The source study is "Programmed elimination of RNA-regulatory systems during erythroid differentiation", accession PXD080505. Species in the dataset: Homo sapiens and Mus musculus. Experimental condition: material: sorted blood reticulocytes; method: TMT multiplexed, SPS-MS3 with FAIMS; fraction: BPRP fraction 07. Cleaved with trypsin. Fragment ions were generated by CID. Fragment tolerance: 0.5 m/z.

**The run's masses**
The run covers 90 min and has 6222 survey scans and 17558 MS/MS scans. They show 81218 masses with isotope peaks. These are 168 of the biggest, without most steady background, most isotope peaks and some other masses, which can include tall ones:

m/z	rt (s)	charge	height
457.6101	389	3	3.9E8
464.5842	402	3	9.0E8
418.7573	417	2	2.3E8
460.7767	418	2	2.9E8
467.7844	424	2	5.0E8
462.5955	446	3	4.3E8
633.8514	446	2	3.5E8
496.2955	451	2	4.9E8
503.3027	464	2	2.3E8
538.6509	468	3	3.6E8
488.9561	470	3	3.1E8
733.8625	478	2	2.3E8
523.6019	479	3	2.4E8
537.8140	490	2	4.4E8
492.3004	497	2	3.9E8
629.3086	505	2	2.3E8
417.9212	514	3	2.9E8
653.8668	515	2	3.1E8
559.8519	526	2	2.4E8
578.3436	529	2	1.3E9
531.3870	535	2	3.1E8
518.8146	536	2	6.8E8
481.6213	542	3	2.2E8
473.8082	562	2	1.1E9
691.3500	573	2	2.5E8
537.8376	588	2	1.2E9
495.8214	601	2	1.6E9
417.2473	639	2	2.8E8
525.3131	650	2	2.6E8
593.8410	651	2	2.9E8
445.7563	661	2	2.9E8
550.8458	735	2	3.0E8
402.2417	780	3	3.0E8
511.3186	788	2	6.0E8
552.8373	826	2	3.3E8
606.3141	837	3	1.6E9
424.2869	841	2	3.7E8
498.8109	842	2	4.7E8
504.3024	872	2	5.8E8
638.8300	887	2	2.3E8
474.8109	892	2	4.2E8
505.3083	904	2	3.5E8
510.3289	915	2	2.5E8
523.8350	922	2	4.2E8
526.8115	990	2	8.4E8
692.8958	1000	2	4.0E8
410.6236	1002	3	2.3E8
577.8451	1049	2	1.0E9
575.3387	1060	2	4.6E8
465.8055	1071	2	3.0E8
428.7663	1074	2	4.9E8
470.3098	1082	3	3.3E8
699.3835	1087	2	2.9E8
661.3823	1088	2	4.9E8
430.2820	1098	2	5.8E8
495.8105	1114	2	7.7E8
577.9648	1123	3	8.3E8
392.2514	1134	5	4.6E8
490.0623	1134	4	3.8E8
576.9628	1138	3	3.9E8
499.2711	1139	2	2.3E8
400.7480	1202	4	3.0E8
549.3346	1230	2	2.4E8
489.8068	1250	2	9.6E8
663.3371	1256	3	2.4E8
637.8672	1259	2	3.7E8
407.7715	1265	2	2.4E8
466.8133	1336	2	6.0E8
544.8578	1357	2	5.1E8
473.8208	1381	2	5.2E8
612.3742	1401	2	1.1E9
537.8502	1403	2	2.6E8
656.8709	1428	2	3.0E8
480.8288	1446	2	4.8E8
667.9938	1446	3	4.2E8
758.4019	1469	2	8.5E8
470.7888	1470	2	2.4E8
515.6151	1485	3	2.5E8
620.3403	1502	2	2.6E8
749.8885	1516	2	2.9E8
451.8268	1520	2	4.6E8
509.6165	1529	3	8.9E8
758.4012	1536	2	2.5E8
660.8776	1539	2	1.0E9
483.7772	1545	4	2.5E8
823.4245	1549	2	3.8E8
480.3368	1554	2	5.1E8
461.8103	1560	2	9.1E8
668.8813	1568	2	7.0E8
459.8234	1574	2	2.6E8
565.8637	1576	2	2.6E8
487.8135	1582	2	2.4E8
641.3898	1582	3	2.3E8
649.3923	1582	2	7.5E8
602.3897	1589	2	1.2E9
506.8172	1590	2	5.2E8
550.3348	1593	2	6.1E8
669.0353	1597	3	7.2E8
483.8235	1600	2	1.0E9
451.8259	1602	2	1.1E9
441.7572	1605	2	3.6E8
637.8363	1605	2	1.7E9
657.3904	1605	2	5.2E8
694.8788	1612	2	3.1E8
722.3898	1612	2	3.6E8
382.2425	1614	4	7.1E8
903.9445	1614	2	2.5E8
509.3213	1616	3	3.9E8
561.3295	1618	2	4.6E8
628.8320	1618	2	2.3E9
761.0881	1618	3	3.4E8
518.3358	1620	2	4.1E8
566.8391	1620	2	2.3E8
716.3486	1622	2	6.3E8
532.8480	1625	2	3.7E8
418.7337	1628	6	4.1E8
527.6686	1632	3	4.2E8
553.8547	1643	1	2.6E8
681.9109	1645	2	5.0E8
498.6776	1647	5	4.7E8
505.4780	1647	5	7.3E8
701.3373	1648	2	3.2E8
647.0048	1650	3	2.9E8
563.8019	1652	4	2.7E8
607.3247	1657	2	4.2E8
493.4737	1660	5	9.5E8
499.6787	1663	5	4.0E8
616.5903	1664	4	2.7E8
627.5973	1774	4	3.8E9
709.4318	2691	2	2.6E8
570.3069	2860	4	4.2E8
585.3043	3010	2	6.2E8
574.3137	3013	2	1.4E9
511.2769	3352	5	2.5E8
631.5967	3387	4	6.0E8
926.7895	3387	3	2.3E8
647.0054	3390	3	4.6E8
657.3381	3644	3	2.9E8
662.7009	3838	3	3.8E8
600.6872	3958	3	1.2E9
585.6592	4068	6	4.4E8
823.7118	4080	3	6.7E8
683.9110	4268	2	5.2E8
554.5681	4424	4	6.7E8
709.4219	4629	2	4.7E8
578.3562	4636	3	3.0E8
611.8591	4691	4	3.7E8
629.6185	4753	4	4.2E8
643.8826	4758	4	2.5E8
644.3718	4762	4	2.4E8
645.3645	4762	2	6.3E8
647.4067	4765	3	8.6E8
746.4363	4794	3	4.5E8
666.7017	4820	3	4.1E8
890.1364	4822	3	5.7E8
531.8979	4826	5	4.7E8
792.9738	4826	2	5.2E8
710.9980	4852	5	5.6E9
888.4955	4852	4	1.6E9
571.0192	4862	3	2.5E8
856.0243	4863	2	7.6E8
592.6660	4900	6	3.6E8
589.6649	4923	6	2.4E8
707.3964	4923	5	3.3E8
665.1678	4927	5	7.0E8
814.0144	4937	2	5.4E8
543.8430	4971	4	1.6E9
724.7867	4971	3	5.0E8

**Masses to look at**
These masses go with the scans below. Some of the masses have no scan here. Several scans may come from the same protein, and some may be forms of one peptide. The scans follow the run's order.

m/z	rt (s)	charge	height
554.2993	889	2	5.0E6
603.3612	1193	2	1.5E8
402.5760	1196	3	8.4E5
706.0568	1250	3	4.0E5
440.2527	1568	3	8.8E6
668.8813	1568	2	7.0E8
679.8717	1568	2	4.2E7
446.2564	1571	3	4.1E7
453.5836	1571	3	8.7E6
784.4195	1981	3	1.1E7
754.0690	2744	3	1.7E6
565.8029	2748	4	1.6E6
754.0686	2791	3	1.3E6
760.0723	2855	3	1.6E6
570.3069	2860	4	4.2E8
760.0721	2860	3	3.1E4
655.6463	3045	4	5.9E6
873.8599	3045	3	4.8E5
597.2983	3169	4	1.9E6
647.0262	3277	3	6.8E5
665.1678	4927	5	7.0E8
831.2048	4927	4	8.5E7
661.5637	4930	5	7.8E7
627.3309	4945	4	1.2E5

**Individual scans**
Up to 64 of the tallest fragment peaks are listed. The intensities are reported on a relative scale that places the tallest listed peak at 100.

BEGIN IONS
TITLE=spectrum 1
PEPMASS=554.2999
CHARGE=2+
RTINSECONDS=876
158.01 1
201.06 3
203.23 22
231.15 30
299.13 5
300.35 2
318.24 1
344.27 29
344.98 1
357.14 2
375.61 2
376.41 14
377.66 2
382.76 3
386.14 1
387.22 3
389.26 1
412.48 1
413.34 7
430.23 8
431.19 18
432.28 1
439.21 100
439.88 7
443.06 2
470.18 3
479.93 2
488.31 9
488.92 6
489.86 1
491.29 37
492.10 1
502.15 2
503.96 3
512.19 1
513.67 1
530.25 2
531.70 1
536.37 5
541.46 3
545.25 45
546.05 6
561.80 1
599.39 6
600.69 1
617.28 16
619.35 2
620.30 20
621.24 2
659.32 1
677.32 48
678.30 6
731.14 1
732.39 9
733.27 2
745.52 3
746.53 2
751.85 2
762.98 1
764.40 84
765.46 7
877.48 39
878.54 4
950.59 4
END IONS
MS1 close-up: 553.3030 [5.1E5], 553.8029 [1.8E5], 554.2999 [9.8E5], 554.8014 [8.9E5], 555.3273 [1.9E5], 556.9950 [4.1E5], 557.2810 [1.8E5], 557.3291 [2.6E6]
Proposed peptide: MVLSGEDK[TMT6plex] 0.99
Fragment matches: a2 (203.23); b2 (231.15); b3 (344.27); y1 (376.41); y5²⁺ (382.76); b4-H2O (413.34); y6-H2O²⁺ (430.23); b4 (431.19); b4+i (432.28); y6²⁺ (439.21); b5-H2O (470.18); b5 (488.31); y7²⁺ (488.92); y2 (491.29); y2+i (492.10); prec-H2O²⁺ (545.25); b6-H2O (599.39); b6 (617.28); y3 (620.30); y3+i (621.24); y4 (677.32); y4+i (678.30); b7 (732.39); b7+i (733.27); y5 (764.40); y5+i (765.46); y6 (877.48); y6+i (878.54)

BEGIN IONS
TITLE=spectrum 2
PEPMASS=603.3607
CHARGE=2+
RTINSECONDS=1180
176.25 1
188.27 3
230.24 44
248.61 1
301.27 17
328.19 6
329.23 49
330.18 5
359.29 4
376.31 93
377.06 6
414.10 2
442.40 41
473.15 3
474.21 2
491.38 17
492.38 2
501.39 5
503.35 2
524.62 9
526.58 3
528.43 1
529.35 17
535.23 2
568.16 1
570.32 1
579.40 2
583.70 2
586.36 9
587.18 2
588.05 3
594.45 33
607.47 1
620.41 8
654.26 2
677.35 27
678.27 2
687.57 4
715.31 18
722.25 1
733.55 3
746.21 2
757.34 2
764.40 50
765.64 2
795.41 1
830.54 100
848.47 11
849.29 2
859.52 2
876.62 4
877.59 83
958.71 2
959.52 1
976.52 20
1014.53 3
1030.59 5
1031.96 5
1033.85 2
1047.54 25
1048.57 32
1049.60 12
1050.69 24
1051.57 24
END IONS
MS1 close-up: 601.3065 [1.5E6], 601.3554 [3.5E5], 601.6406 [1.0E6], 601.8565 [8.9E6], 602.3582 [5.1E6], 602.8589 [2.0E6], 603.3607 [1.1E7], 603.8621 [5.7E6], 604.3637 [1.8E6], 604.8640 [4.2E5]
Relative to scan 1, this peptide measures about 98.12 Da heavier. Shared peaks include scan 1's y1, y2, y3, y4, y5 and y6. Shifted by that mass: that scan's b2 to 329.23 (b1 here), b3 to 442.40 (b2 here), b4 to 529.35 (b3 here), b5 to 586.36 (b4 here), b6 to 715.31 (b5 here).
Proposed peptide: [TMT6plex]-VLSGEDK[TMT6plex] 0.99
Fragment matches: a1 (301.27); b1 (329.23); y1-NH3 (359.29); y1 (376.31); b2 (442.40); y2 (491.38); y2+i (492.38); a3 (501.39); b3 (529.35); b4 (586.36); b4+i (587.18); prec-H2O²⁺ (594.45); y3 (620.41); y4 (677.35); y4+i (678.27); b5 (715.31); y5 (764.40); b6 (830.54); y6 (877.59)

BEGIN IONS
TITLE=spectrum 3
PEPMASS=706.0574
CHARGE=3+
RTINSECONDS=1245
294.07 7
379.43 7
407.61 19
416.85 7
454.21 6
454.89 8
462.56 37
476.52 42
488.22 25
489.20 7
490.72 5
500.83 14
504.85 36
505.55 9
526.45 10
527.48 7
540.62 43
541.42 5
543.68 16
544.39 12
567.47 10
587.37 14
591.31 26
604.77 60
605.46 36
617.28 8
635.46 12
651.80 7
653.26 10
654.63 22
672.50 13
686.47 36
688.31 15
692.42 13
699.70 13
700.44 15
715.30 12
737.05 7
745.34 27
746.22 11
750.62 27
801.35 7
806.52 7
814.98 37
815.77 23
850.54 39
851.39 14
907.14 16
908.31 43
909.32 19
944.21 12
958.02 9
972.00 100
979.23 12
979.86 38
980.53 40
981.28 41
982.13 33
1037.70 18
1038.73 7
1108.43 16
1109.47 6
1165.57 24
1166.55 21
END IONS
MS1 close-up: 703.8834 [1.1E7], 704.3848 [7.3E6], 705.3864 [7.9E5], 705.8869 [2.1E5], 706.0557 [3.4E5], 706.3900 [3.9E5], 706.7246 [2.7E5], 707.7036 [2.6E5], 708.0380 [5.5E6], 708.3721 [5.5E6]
Proposed peptide: [TMT6plex]-K[TMT6plex]IGGHGAEYGAEALER 0.99
Fragment matches: b1²⁺ (294.07); b3²⁺ (379.43); y8²⁺ (454.89); b5²⁺ (476.52); y4 (488.22); y4+i (489.20); b11³⁺ (500.83); b6²⁺ (504.85); b7²⁺ (540.62); b13³⁺ (567.47); b1 (587.37); b8²⁺ (604.77); y5 (617.28); y12²⁺ (651.80); a2 (672.50); b9²⁺ (686.47); y6 (688.31); b2 (700.44); b10²⁺ (715.30); y7 (745.34); y7+i (746.22); b11²⁺ (750.62); b12²⁺ (814.98); b13²⁺ (850.54); b14²⁺ (907.14); y8 (908.31); y8+i (909.32); b15²⁺ (972.00); y10 (1108.43); y10+i (1109.47); y11 (1165.57); y11+i (1166.55)

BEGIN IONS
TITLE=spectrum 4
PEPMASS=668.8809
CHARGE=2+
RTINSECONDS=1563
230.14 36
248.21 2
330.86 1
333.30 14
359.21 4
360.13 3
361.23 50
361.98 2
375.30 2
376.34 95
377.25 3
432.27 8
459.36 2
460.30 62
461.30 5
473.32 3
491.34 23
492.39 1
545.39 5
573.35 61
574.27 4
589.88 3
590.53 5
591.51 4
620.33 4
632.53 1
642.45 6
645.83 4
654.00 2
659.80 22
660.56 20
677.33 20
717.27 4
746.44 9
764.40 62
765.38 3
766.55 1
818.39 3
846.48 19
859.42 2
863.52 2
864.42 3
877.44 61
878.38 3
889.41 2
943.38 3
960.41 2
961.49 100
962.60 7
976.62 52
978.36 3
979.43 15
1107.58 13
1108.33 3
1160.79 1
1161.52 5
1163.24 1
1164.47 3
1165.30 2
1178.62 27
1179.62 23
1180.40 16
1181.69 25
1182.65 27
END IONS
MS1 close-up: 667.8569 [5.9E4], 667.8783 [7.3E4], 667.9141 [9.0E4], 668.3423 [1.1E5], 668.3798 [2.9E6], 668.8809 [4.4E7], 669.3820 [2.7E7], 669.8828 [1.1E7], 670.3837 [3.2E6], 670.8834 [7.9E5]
Against scan 1, the neutral mass is about 229.16 Da heavier. Shared peaks include that scan's y1, y2, y3, y4, y5 and y6. Shifted by that mass: scan 1's b2 to 460.30, b3 to 573.35, b6 to 846.48, b7 to 961.49.
Proposed peptide: [TMT6plex]-MVLSGEDK[TMT6plex] 0.99
Fragment matches: a1 (333.30); y1-NH3 (359.21); b1 (361.23); y1 (376.34); y1+i (377.25); a2 (432.27); b2 (460.30); b2+i (461.30); y2-H2O (473.32); y2 (491.34); y2+i (492.39); a3 (545.39); b3 (573.35); b3+i (574.27); y3 (620.33); b4-H2O (642.45); prec-H2O²⁺ (659.80); y4 (677.33); y5-H2O (746.44); y5 (764.40); y5+i (765.38); a6 (818.39); b6 (846.48); y6 (877.44); y6+i (878.38); b7 (961.49); b7+i (962.60); y7 (976.62)

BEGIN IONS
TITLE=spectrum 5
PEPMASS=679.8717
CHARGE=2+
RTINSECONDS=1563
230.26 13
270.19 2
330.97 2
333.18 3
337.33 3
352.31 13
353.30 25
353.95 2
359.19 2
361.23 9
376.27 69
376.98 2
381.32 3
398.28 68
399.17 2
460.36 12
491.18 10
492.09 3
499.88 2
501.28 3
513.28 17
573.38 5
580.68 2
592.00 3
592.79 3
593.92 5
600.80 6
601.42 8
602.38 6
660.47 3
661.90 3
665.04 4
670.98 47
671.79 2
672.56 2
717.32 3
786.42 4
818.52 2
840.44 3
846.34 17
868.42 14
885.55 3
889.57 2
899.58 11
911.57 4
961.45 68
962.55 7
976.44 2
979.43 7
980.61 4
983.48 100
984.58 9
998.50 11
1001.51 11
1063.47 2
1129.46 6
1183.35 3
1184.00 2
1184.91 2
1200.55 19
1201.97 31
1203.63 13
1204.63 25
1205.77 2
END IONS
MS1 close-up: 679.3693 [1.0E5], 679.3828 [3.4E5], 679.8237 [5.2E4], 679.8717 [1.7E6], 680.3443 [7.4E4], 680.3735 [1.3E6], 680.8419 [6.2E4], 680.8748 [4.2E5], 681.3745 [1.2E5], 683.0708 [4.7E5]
Compared with scan 4, this peptide measures about 21.98 Da heavier. The peaks in common include scan 4's b1, b2, b3, b6 and y1. Moved by the same mass: scan 4's b7 to 983.48, y2 to 513.28, y5 to 786.42, y6 to 899.58, y7 to 998.50.
Proposed peptide: [TMT6plex]-MVLSGEDK[TMT6plex] and a sodium ion in place of a proton (+21.982 Da), position not fixed by the fragments 0.90
Fragment matches: a1 (333.18); b1 (361.23); y1 (376.27); b2 (460.36); y7²⁺ (499.88); y2 (513.28); b3 (573.38); b4 (660.47); prec-H2O²⁺ (670.98); b5 (717.32); y5 (786.42); a6 (818.52); b6 (846.34); y6 (899.58); b7 (983.48); b7+i (984.58); y7 (998.50)

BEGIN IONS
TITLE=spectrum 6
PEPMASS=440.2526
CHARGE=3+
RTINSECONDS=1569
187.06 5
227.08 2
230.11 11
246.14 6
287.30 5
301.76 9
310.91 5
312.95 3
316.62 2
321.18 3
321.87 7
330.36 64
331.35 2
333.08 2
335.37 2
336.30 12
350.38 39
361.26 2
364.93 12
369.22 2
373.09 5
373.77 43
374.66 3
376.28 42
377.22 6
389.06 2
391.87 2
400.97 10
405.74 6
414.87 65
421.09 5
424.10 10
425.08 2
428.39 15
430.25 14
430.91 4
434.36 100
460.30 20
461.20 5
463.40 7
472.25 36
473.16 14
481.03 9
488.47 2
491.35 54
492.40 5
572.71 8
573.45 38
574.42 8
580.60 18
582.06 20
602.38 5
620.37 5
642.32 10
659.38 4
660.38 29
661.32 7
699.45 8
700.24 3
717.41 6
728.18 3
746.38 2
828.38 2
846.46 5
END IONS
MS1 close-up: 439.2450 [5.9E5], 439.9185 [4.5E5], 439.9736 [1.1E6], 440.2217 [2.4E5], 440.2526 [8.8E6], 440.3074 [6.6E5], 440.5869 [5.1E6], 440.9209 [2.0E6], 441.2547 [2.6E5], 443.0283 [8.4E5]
Relative to scan 4, this peptide measures about 18.01 Da lighter. The peaks in common include that scan's b1, b2, b3, y1 and y2. Moved by the same mass: that scan's b6 to 828.38, y3 to 602.38, y4 to 659.38, y5 to 746.38.
Proposed peptide: [TMT6plex]-MVLSGE[Dehydrated]DK[TMT6plex] 0.75 or [TMT6plex]-MVLS[Dehydrated]GEDK[TMT6plex] 0.10
Too few site-determining ions to place the modification firmly.
Fragment matches (best match): y2²⁺ (246.14); y3²⁺ (301.76); y4²⁺ (330.36); b5-H2O²⁺ (350.38); b1 (361.26); y5-H2O²⁺ (364.93); y5²⁺ (373.77); y1 (376.28); y1+i (377.22); b6²⁺ (414.87); y6²⁺ (430.25); prec-H2O³⁺ (434.36); b2 (460.30); b2+i (461.20); b7²⁺ (472.25); y2 (491.35); y2+i (492.40); b3 (573.45); b3+i (574.42); y3 (602.38); y4-NH3 or b4-H2O (642.32); y4 (659.38); b4 (660.38); b4+i (661.32); b5-H2O (699.45); b5 (717.41); y5 (746.38); b6 (828.38)

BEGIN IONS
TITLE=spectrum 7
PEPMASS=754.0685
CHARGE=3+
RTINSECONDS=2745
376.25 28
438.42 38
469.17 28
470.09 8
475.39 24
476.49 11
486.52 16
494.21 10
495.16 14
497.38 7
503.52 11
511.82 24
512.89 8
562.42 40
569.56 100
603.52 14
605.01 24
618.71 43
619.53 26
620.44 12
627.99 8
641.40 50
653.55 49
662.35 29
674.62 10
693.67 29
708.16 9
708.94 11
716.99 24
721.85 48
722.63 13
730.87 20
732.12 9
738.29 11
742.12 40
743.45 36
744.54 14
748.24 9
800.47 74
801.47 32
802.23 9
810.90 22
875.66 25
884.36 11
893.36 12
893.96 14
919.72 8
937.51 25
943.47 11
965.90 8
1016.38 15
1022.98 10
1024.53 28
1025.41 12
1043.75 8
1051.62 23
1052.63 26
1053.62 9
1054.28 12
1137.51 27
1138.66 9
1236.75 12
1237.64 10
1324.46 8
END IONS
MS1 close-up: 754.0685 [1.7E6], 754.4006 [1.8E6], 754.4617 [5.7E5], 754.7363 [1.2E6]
Proposed peptide: [TMT6plex]-TYFPHFDVSHGS[Dehydrated]AQVK[TMT6plex] 0.90
Fragment matches: y1 (376.25); b5²⁺ (438.42); y2 (475.39); b2 (494.21); b6²⁺ (511.82); y9²⁺ (562.42); b7²⁺ (569.56); y3 (603.52); b8²⁺ (618.71); b3 (641.40); b9-H2O²⁺ (653.55); b9²⁺ (662.35); y11²⁺ (693.67); b10-H2O²⁺ (721.85); b10²⁺ (730.87); b4 (738.29); y5 (743.45); y5+i (744.54); prec-H2O³⁺ (748.24); y6 (800.47); y6+i (801.47); y13²⁺ (810.90); b14-H2O²⁺ or y14²⁺ (884.36); b14²⁺ (893.36); y7 (937.51); y8 (1024.53); y8+i (1025.41); b7 (1137.51); b7+i (1138.66); b8 (1236.75); b8+i (1237.64)

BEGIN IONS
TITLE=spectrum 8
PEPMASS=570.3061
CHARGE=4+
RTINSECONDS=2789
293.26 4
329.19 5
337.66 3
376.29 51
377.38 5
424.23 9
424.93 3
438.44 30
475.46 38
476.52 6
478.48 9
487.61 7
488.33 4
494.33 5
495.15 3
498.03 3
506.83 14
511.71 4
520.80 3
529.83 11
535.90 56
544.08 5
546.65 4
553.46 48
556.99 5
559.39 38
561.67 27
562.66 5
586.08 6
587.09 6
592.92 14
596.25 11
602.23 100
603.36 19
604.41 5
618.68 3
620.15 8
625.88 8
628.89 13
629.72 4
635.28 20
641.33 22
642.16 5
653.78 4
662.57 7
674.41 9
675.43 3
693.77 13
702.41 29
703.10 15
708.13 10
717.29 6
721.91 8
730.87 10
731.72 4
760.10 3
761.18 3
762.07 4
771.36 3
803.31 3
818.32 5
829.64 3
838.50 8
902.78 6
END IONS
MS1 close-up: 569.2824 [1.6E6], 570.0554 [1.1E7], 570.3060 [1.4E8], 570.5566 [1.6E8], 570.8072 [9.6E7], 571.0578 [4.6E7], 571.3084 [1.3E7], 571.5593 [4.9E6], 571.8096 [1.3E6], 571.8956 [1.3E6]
Relative to scan 7, this peptide measures about 18.01 Da heavier. Shared peaks include that scan's b2, b3, b5²⁺, b10²⁺, y1, y2 and y3. Shifted by that mass, divided by the ion's charge: that scan's y11²⁺ to 702.41.
Proposed peptide: [TMT6plex]-TYFPHFDVSHGSAQVK[TMT6plex] 0.99
Fragment matches: y1 (376.29); y1+i (377.38); b5²⁺ (438.44); y2 (475.46); y2+i (476.52); y7²⁺ (478.48); b2 (494.33); b11³⁺ (506.83); b12³⁺ (535.90); b13³⁺ (559.39); b14³⁺ (602.23); y3 (603.36); y3+i (604.41); y10²⁺ (628.89); b15³⁺ (635.28); b3 (641.33); b3+i (642.16); y4 (674.41); y4+i (675.43); y11²⁺ (702.41); b10-H2O²⁺ (721.91); b10²⁺ (730.87); b13²⁺ (838.50)

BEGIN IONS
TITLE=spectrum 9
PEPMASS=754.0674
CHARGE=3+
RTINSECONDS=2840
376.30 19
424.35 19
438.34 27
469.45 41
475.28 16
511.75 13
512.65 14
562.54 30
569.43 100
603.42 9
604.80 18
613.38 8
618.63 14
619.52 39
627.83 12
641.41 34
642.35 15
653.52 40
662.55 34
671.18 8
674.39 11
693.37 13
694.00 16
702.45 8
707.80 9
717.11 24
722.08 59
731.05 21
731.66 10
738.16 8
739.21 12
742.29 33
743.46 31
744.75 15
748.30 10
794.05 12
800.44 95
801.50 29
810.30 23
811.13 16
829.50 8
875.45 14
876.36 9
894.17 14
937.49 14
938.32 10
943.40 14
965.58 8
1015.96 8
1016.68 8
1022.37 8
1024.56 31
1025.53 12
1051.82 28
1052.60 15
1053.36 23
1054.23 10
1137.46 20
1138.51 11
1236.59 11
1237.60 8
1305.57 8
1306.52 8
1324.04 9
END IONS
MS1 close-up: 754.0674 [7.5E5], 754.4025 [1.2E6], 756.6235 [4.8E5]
Same precursor as scan 7, but 2 min later. Recurring here: scan 7's y2, y3, y5, y6, y7, y8, y9²⁺ and y11²⁺.
Proposed peptide: [TMT6plex]-TYFPHFDVSHGS[Dehydrated]AQVK[TMT6plex] 0.90
Fragment matches: y1 (376.30); b5²⁺ (438.34); y7²⁺ (469.45); y2 (475.28); b6²⁺ (511.75); y8²⁺ (512.65); y9²⁺ (562.54); b7²⁺ (569.43); y3 (603.42); a3 (613.38); b3 (641.41); b3+i (642.35); b9-H2O²⁺ (653.52); b9²⁺ (662.55); y4 (674.39); y11²⁺ (693.37); b10-H2O²⁺ (722.08); b10²⁺ (731.05); y5 (743.46); prec-H2O³⁺ (748.30); b12²⁺ (794.05); y6 (800.44); y6+i (801.50); y13²⁺ (810.30); b13²⁺ (829.50); b5 (875.45); b5+i (876.36); y7 (937.49); y7+i (938.32); b15²⁺ (943.40); y15²⁺ (965.58); y8 (1024.56); y8+i (1025.53); b7 (1137.46); b7+i (1138.51); b8 (1236.59); b8+i (1237.60)

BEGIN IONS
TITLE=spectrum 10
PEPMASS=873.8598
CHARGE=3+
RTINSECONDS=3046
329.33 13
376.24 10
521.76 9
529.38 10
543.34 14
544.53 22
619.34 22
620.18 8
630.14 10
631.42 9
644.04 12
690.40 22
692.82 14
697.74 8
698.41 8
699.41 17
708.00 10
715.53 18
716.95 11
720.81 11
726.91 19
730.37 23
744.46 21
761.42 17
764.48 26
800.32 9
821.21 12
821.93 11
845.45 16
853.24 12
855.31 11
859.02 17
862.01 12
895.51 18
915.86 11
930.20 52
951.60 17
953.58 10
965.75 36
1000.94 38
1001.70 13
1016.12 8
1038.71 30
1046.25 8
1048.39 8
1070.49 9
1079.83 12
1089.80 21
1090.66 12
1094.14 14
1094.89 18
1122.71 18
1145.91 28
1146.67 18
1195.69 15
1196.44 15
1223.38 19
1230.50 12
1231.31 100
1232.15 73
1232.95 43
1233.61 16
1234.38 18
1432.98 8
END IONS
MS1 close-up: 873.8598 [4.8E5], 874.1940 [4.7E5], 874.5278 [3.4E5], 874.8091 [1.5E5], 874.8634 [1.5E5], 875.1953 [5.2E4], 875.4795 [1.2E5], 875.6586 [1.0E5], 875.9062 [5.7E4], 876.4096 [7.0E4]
Compared with scan 2, the neutral mass is about 1413.85 Da heavier. Recurring here: scan 2's b1, b3, b5 and y1.
Proposed peptide: [TMT6plex]-VLSGEDK[TMT6plex]SNIK[TMT6plex]AAWGK[TMT6plex] 0.99
Fragment matches: b1 (329.33); y1 (376.24); b3 (529.38); y3 (619.34); y3+i (620.18); y4 (690.40); b5-NH3 (698.41); b5 (715.53); y9²⁺ (716.95); y14³⁺ (726.91); y5-NH3 (744.46); y5 (761.42); y10²⁺ (895.51); b11²⁺ (930.20); b12²⁺ (965.75); b13²⁺ (1000.94); y13²⁺ (1046.25); y14²⁺ (1089.80); b14²⁺ (1094.14); b15²⁺ (1122.71); y9 (1432.98)

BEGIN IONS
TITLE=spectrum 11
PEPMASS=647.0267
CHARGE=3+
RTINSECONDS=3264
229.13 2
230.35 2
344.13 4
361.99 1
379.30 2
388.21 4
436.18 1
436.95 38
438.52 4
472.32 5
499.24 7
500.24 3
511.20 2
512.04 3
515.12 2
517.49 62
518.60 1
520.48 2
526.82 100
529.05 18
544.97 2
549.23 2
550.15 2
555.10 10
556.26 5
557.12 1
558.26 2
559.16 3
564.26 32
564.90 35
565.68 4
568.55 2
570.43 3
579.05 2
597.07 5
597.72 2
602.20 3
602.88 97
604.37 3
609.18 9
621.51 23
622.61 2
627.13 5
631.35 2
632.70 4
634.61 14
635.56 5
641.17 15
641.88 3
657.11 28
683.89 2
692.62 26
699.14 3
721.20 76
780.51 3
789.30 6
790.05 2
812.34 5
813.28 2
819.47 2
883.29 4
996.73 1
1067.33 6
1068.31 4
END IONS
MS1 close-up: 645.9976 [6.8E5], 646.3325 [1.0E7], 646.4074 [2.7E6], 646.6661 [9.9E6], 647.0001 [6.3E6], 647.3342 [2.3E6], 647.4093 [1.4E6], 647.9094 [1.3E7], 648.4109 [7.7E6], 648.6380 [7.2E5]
Proposed peptide: [TMT6plex]-K[TMT6plex]VADALANAAGHLDD 0.99
Fragment matches: y3-H2O (344.13); b4²⁺ (436.95); b5²⁺ (472.32); y4 (499.24); y4+i (500.24); b12³⁺ (526.82); b6²⁺ (529.05); b7²⁺ (564.26); b14³⁺ (602.88); y6-H2O (609.18); b8²⁺ (621.51); prec-H2O³⁺ (641.17); b9²⁺ (657.11); b10²⁺ (692.62); b11²⁺ (721.20); b12-H2O²⁺ (780.51); y8 (812.34); y8+i (813.28); y9 (883.29)

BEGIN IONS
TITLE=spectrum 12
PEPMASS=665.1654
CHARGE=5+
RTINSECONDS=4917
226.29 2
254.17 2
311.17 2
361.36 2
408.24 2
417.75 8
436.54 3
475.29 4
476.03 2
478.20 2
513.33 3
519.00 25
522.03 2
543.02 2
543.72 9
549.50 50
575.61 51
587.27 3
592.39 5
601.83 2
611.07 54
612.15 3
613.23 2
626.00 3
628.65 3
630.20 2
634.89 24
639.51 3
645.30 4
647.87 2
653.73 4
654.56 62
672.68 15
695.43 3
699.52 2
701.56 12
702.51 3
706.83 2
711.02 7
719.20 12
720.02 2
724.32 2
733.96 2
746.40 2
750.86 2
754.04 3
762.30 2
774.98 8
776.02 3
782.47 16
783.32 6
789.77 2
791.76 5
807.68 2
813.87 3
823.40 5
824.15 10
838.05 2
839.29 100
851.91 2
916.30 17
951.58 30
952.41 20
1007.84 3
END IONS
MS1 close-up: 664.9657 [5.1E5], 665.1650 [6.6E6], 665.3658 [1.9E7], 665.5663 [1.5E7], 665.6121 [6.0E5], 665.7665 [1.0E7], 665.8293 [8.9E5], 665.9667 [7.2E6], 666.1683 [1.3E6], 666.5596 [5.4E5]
Proposed peptide: [TMT6plex]-VADALANAAGHLDDLPGALSALSDLHAHK[TMT6plex] 0.99
Fragment matches: y4²⁺ (361.36); y6²⁺ (475.29); y2 (513.33); y7²⁺ (519.00); y14³⁺ (549.50); y8²⁺ (575.61); b11²⁺ or y9²⁺ (611.07); y10²⁺ (654.56); b5 (699.52); y18³⁺ (701.56); y11²⁺ (711.02); y13²⁺ (774.98); b14²⁺ (782.47); y14²⁺ (823.40); b15²⁺ (839.29); b17²⁺ (916.30); b18²⁺ (951.58)

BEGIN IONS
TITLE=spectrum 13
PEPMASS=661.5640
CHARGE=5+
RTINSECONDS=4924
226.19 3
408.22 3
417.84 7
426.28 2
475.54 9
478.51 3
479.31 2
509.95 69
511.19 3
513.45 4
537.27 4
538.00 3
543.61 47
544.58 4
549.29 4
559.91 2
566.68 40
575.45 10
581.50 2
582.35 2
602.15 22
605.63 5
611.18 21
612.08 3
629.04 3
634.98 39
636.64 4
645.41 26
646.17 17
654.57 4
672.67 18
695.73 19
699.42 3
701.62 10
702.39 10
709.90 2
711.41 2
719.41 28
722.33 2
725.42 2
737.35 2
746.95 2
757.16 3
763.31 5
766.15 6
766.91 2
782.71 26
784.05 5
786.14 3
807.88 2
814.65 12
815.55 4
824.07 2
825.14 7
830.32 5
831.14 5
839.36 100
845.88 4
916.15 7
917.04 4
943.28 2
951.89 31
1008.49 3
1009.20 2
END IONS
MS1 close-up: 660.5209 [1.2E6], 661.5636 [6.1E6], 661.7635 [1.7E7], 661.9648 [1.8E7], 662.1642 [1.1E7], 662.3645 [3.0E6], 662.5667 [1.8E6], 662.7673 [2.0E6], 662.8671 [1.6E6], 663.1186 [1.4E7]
Proposed peptide: [TMT6plex]-VADALANAAGHLDDLPGALSALS[Dehydrated]DLHAHK[TMT6plex] 0.35 or [TMT6plex]-VADALANAAGHLDDLPGALS[Dehydrated]ALSDLHAHK[TMT6plex] 0.30 or [TMT6plex]-VADALANAAGHLDDLPGALSALSD[Dehydrated]LHAHK[TMT6plex] 0.25
Too few site-determining ions to place the modification firmly.
Fragment matches (best match): y6²⁺ (475.54); y7²⁺ (509.95); y2 (513.45); y14³⁺ (543.61); y8²⁺ (566.68); y9²⁺ or b11-H2O²⁺ (602.15); b11²⁺ (611.18); y10²⁺ (645.41); y18³⁺ (695.73); b5 (699.42); b14²⁺ (782.71); y14²⁺ (814.65); b15²⁺ (839.36); b17²⁺ (916.15); b18²⁺ (951.89)

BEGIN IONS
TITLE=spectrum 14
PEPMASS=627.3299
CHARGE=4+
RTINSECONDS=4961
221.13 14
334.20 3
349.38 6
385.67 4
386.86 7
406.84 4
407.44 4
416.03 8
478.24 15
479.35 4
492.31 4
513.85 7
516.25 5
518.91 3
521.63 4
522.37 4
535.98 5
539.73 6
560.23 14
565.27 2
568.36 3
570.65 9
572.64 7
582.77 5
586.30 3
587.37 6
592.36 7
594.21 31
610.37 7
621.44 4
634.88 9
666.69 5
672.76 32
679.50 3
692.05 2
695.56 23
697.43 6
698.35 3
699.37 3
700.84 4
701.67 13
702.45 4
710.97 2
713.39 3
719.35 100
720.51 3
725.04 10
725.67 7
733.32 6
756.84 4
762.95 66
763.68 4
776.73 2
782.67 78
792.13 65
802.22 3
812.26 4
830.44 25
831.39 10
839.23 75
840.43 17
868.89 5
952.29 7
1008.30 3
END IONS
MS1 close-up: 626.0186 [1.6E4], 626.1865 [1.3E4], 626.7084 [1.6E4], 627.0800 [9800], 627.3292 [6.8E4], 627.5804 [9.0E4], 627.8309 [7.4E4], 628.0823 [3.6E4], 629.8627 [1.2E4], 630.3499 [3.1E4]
Relative to scan 12, the neutral mass is about 815.50 Da lighter. Recurring here: scan 12's b5, b14²⁺ and b15²⁺.
Proposed peptide: [TMT6plex]-VADALANAAGHLDDLPGALSALSD 0.99
Fragment matches: y2 (221.13); y3 (334.20); b8²⁺ (478.24); y5 (492.31); b4-H2O (568.36); b4 (586.30); b5 (699.37); b13²⁺ (725.04); y8 (733.32); b14²⁺ (782.67); y9 (830.44); y9+i (831.39); b15²⁺ (839.23); y18²⁺ (868.89)

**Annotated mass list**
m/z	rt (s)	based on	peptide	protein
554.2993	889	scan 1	MVLSGEDK[TMT6plex]	Hba (or a close relative)
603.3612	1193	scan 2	[TMT6plex]-VLSGEDK[TMT6plex]	Hba (or a close relative)
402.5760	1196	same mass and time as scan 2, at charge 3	[TMT6plex]-VLSGEDK[TMT6plex]	Hba (or a close relative)
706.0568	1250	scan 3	[TMT6plex]-K[TMT6plex]IGGHGAEYGAEALER	Hba (or a close relative)
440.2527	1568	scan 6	[TMT6plex]-MVLSGE[Dehydrated]DK[TMT6plex] (site uncertain)	Hba (or a close relative)
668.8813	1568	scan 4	[TMT6plex]-MVLSGEDK[TMT6plex]	Hba (or a close relative)
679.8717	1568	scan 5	[TMT6plex]-MVLSGEDK[TMT6plex] plus a sodium ion in place of a proton (+21.982 Da), site not determined	Hba (or a close relative)
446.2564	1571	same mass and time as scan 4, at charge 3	[TMT6plex]-MVLSGEDK[TMT6plex]	Hba (or a close relative)
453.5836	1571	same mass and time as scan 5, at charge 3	[TMT6plex]-MVLSGEDK[TMT6plex] plus a sodium ion in place of a proton (+21.982 Da), site not determined	Hba (or a close relative)
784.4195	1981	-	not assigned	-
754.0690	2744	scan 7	[TMT6plex]-TYFPHFDVSHGS[Dehydrated]AQVK[TMT6plex]	Hba (or a close relative)
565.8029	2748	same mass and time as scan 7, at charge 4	[TMT6plex]-TYFPHFDVSHGS[Dehydrated]AQVK[TMT6plex]	Hba (or a close relative)
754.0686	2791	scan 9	[TMT6plex]-TYFPHFDVSHGS[Dehydrated]AQVK[TMT6plex]	Hba (or a close relative)
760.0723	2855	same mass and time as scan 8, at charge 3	[TMT6plex]-TYFPHFDVSHGSAQVK[TMT6plex]	Hba (or a close relative)
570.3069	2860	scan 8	[TMT6plex]-TYFPHFDVSHGSAQVK[TMT6plex]	Hba (or a close relative)
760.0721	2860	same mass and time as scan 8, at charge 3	[TMT6plex]-TYFPHFDVSHGSAQVK[TMT6plex]	Hba (or a close relative)
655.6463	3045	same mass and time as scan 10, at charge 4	[TMT6plex]-VLSGEDK[TMT6plex]SNIK[TMT6plex]AAWGK[TMT6plex]	Hba (or a close relative)
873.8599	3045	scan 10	[TMT6plex]-VLSGEDK[TMT6plex]SNIK[TMT6plex]AAWGK[TMT6plex]	Hba (or a close relative)
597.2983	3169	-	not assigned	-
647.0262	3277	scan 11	[TMT6plex]-K[TMT6plex]VADALANAAGHLDD	a variant or close relative of Hba
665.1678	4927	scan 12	[TMT6plex]-VADALANAAGHLDDLPGALSALSDLHAHK[TMT6plex]	a variant or close relative of Hba
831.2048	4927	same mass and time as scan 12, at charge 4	[TMT6plex]-VADALANAAGHLDDLPGALSALSDLHAHK[TMT6plex]	a variant or close relative of Hba
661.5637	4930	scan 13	[TMT6plex]-VADALANAAGHLDDLPGALSALS[Dehydrated]DLHAHK[TMT6plex] (site uncertain)	a variant or close relative of Hba
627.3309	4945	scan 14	[TMT6plex]-VADALANAAGHLDDLPGALSALSD	a variant or close relative of Hba

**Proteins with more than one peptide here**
- Scans 1, 2, 3, 4, 5, 6, 7, 8, 9, 10, 11, 12, 13 and 14: 8 peptides of Hemoglobin subunit alpha (Hba, P01942) or of its close relatives.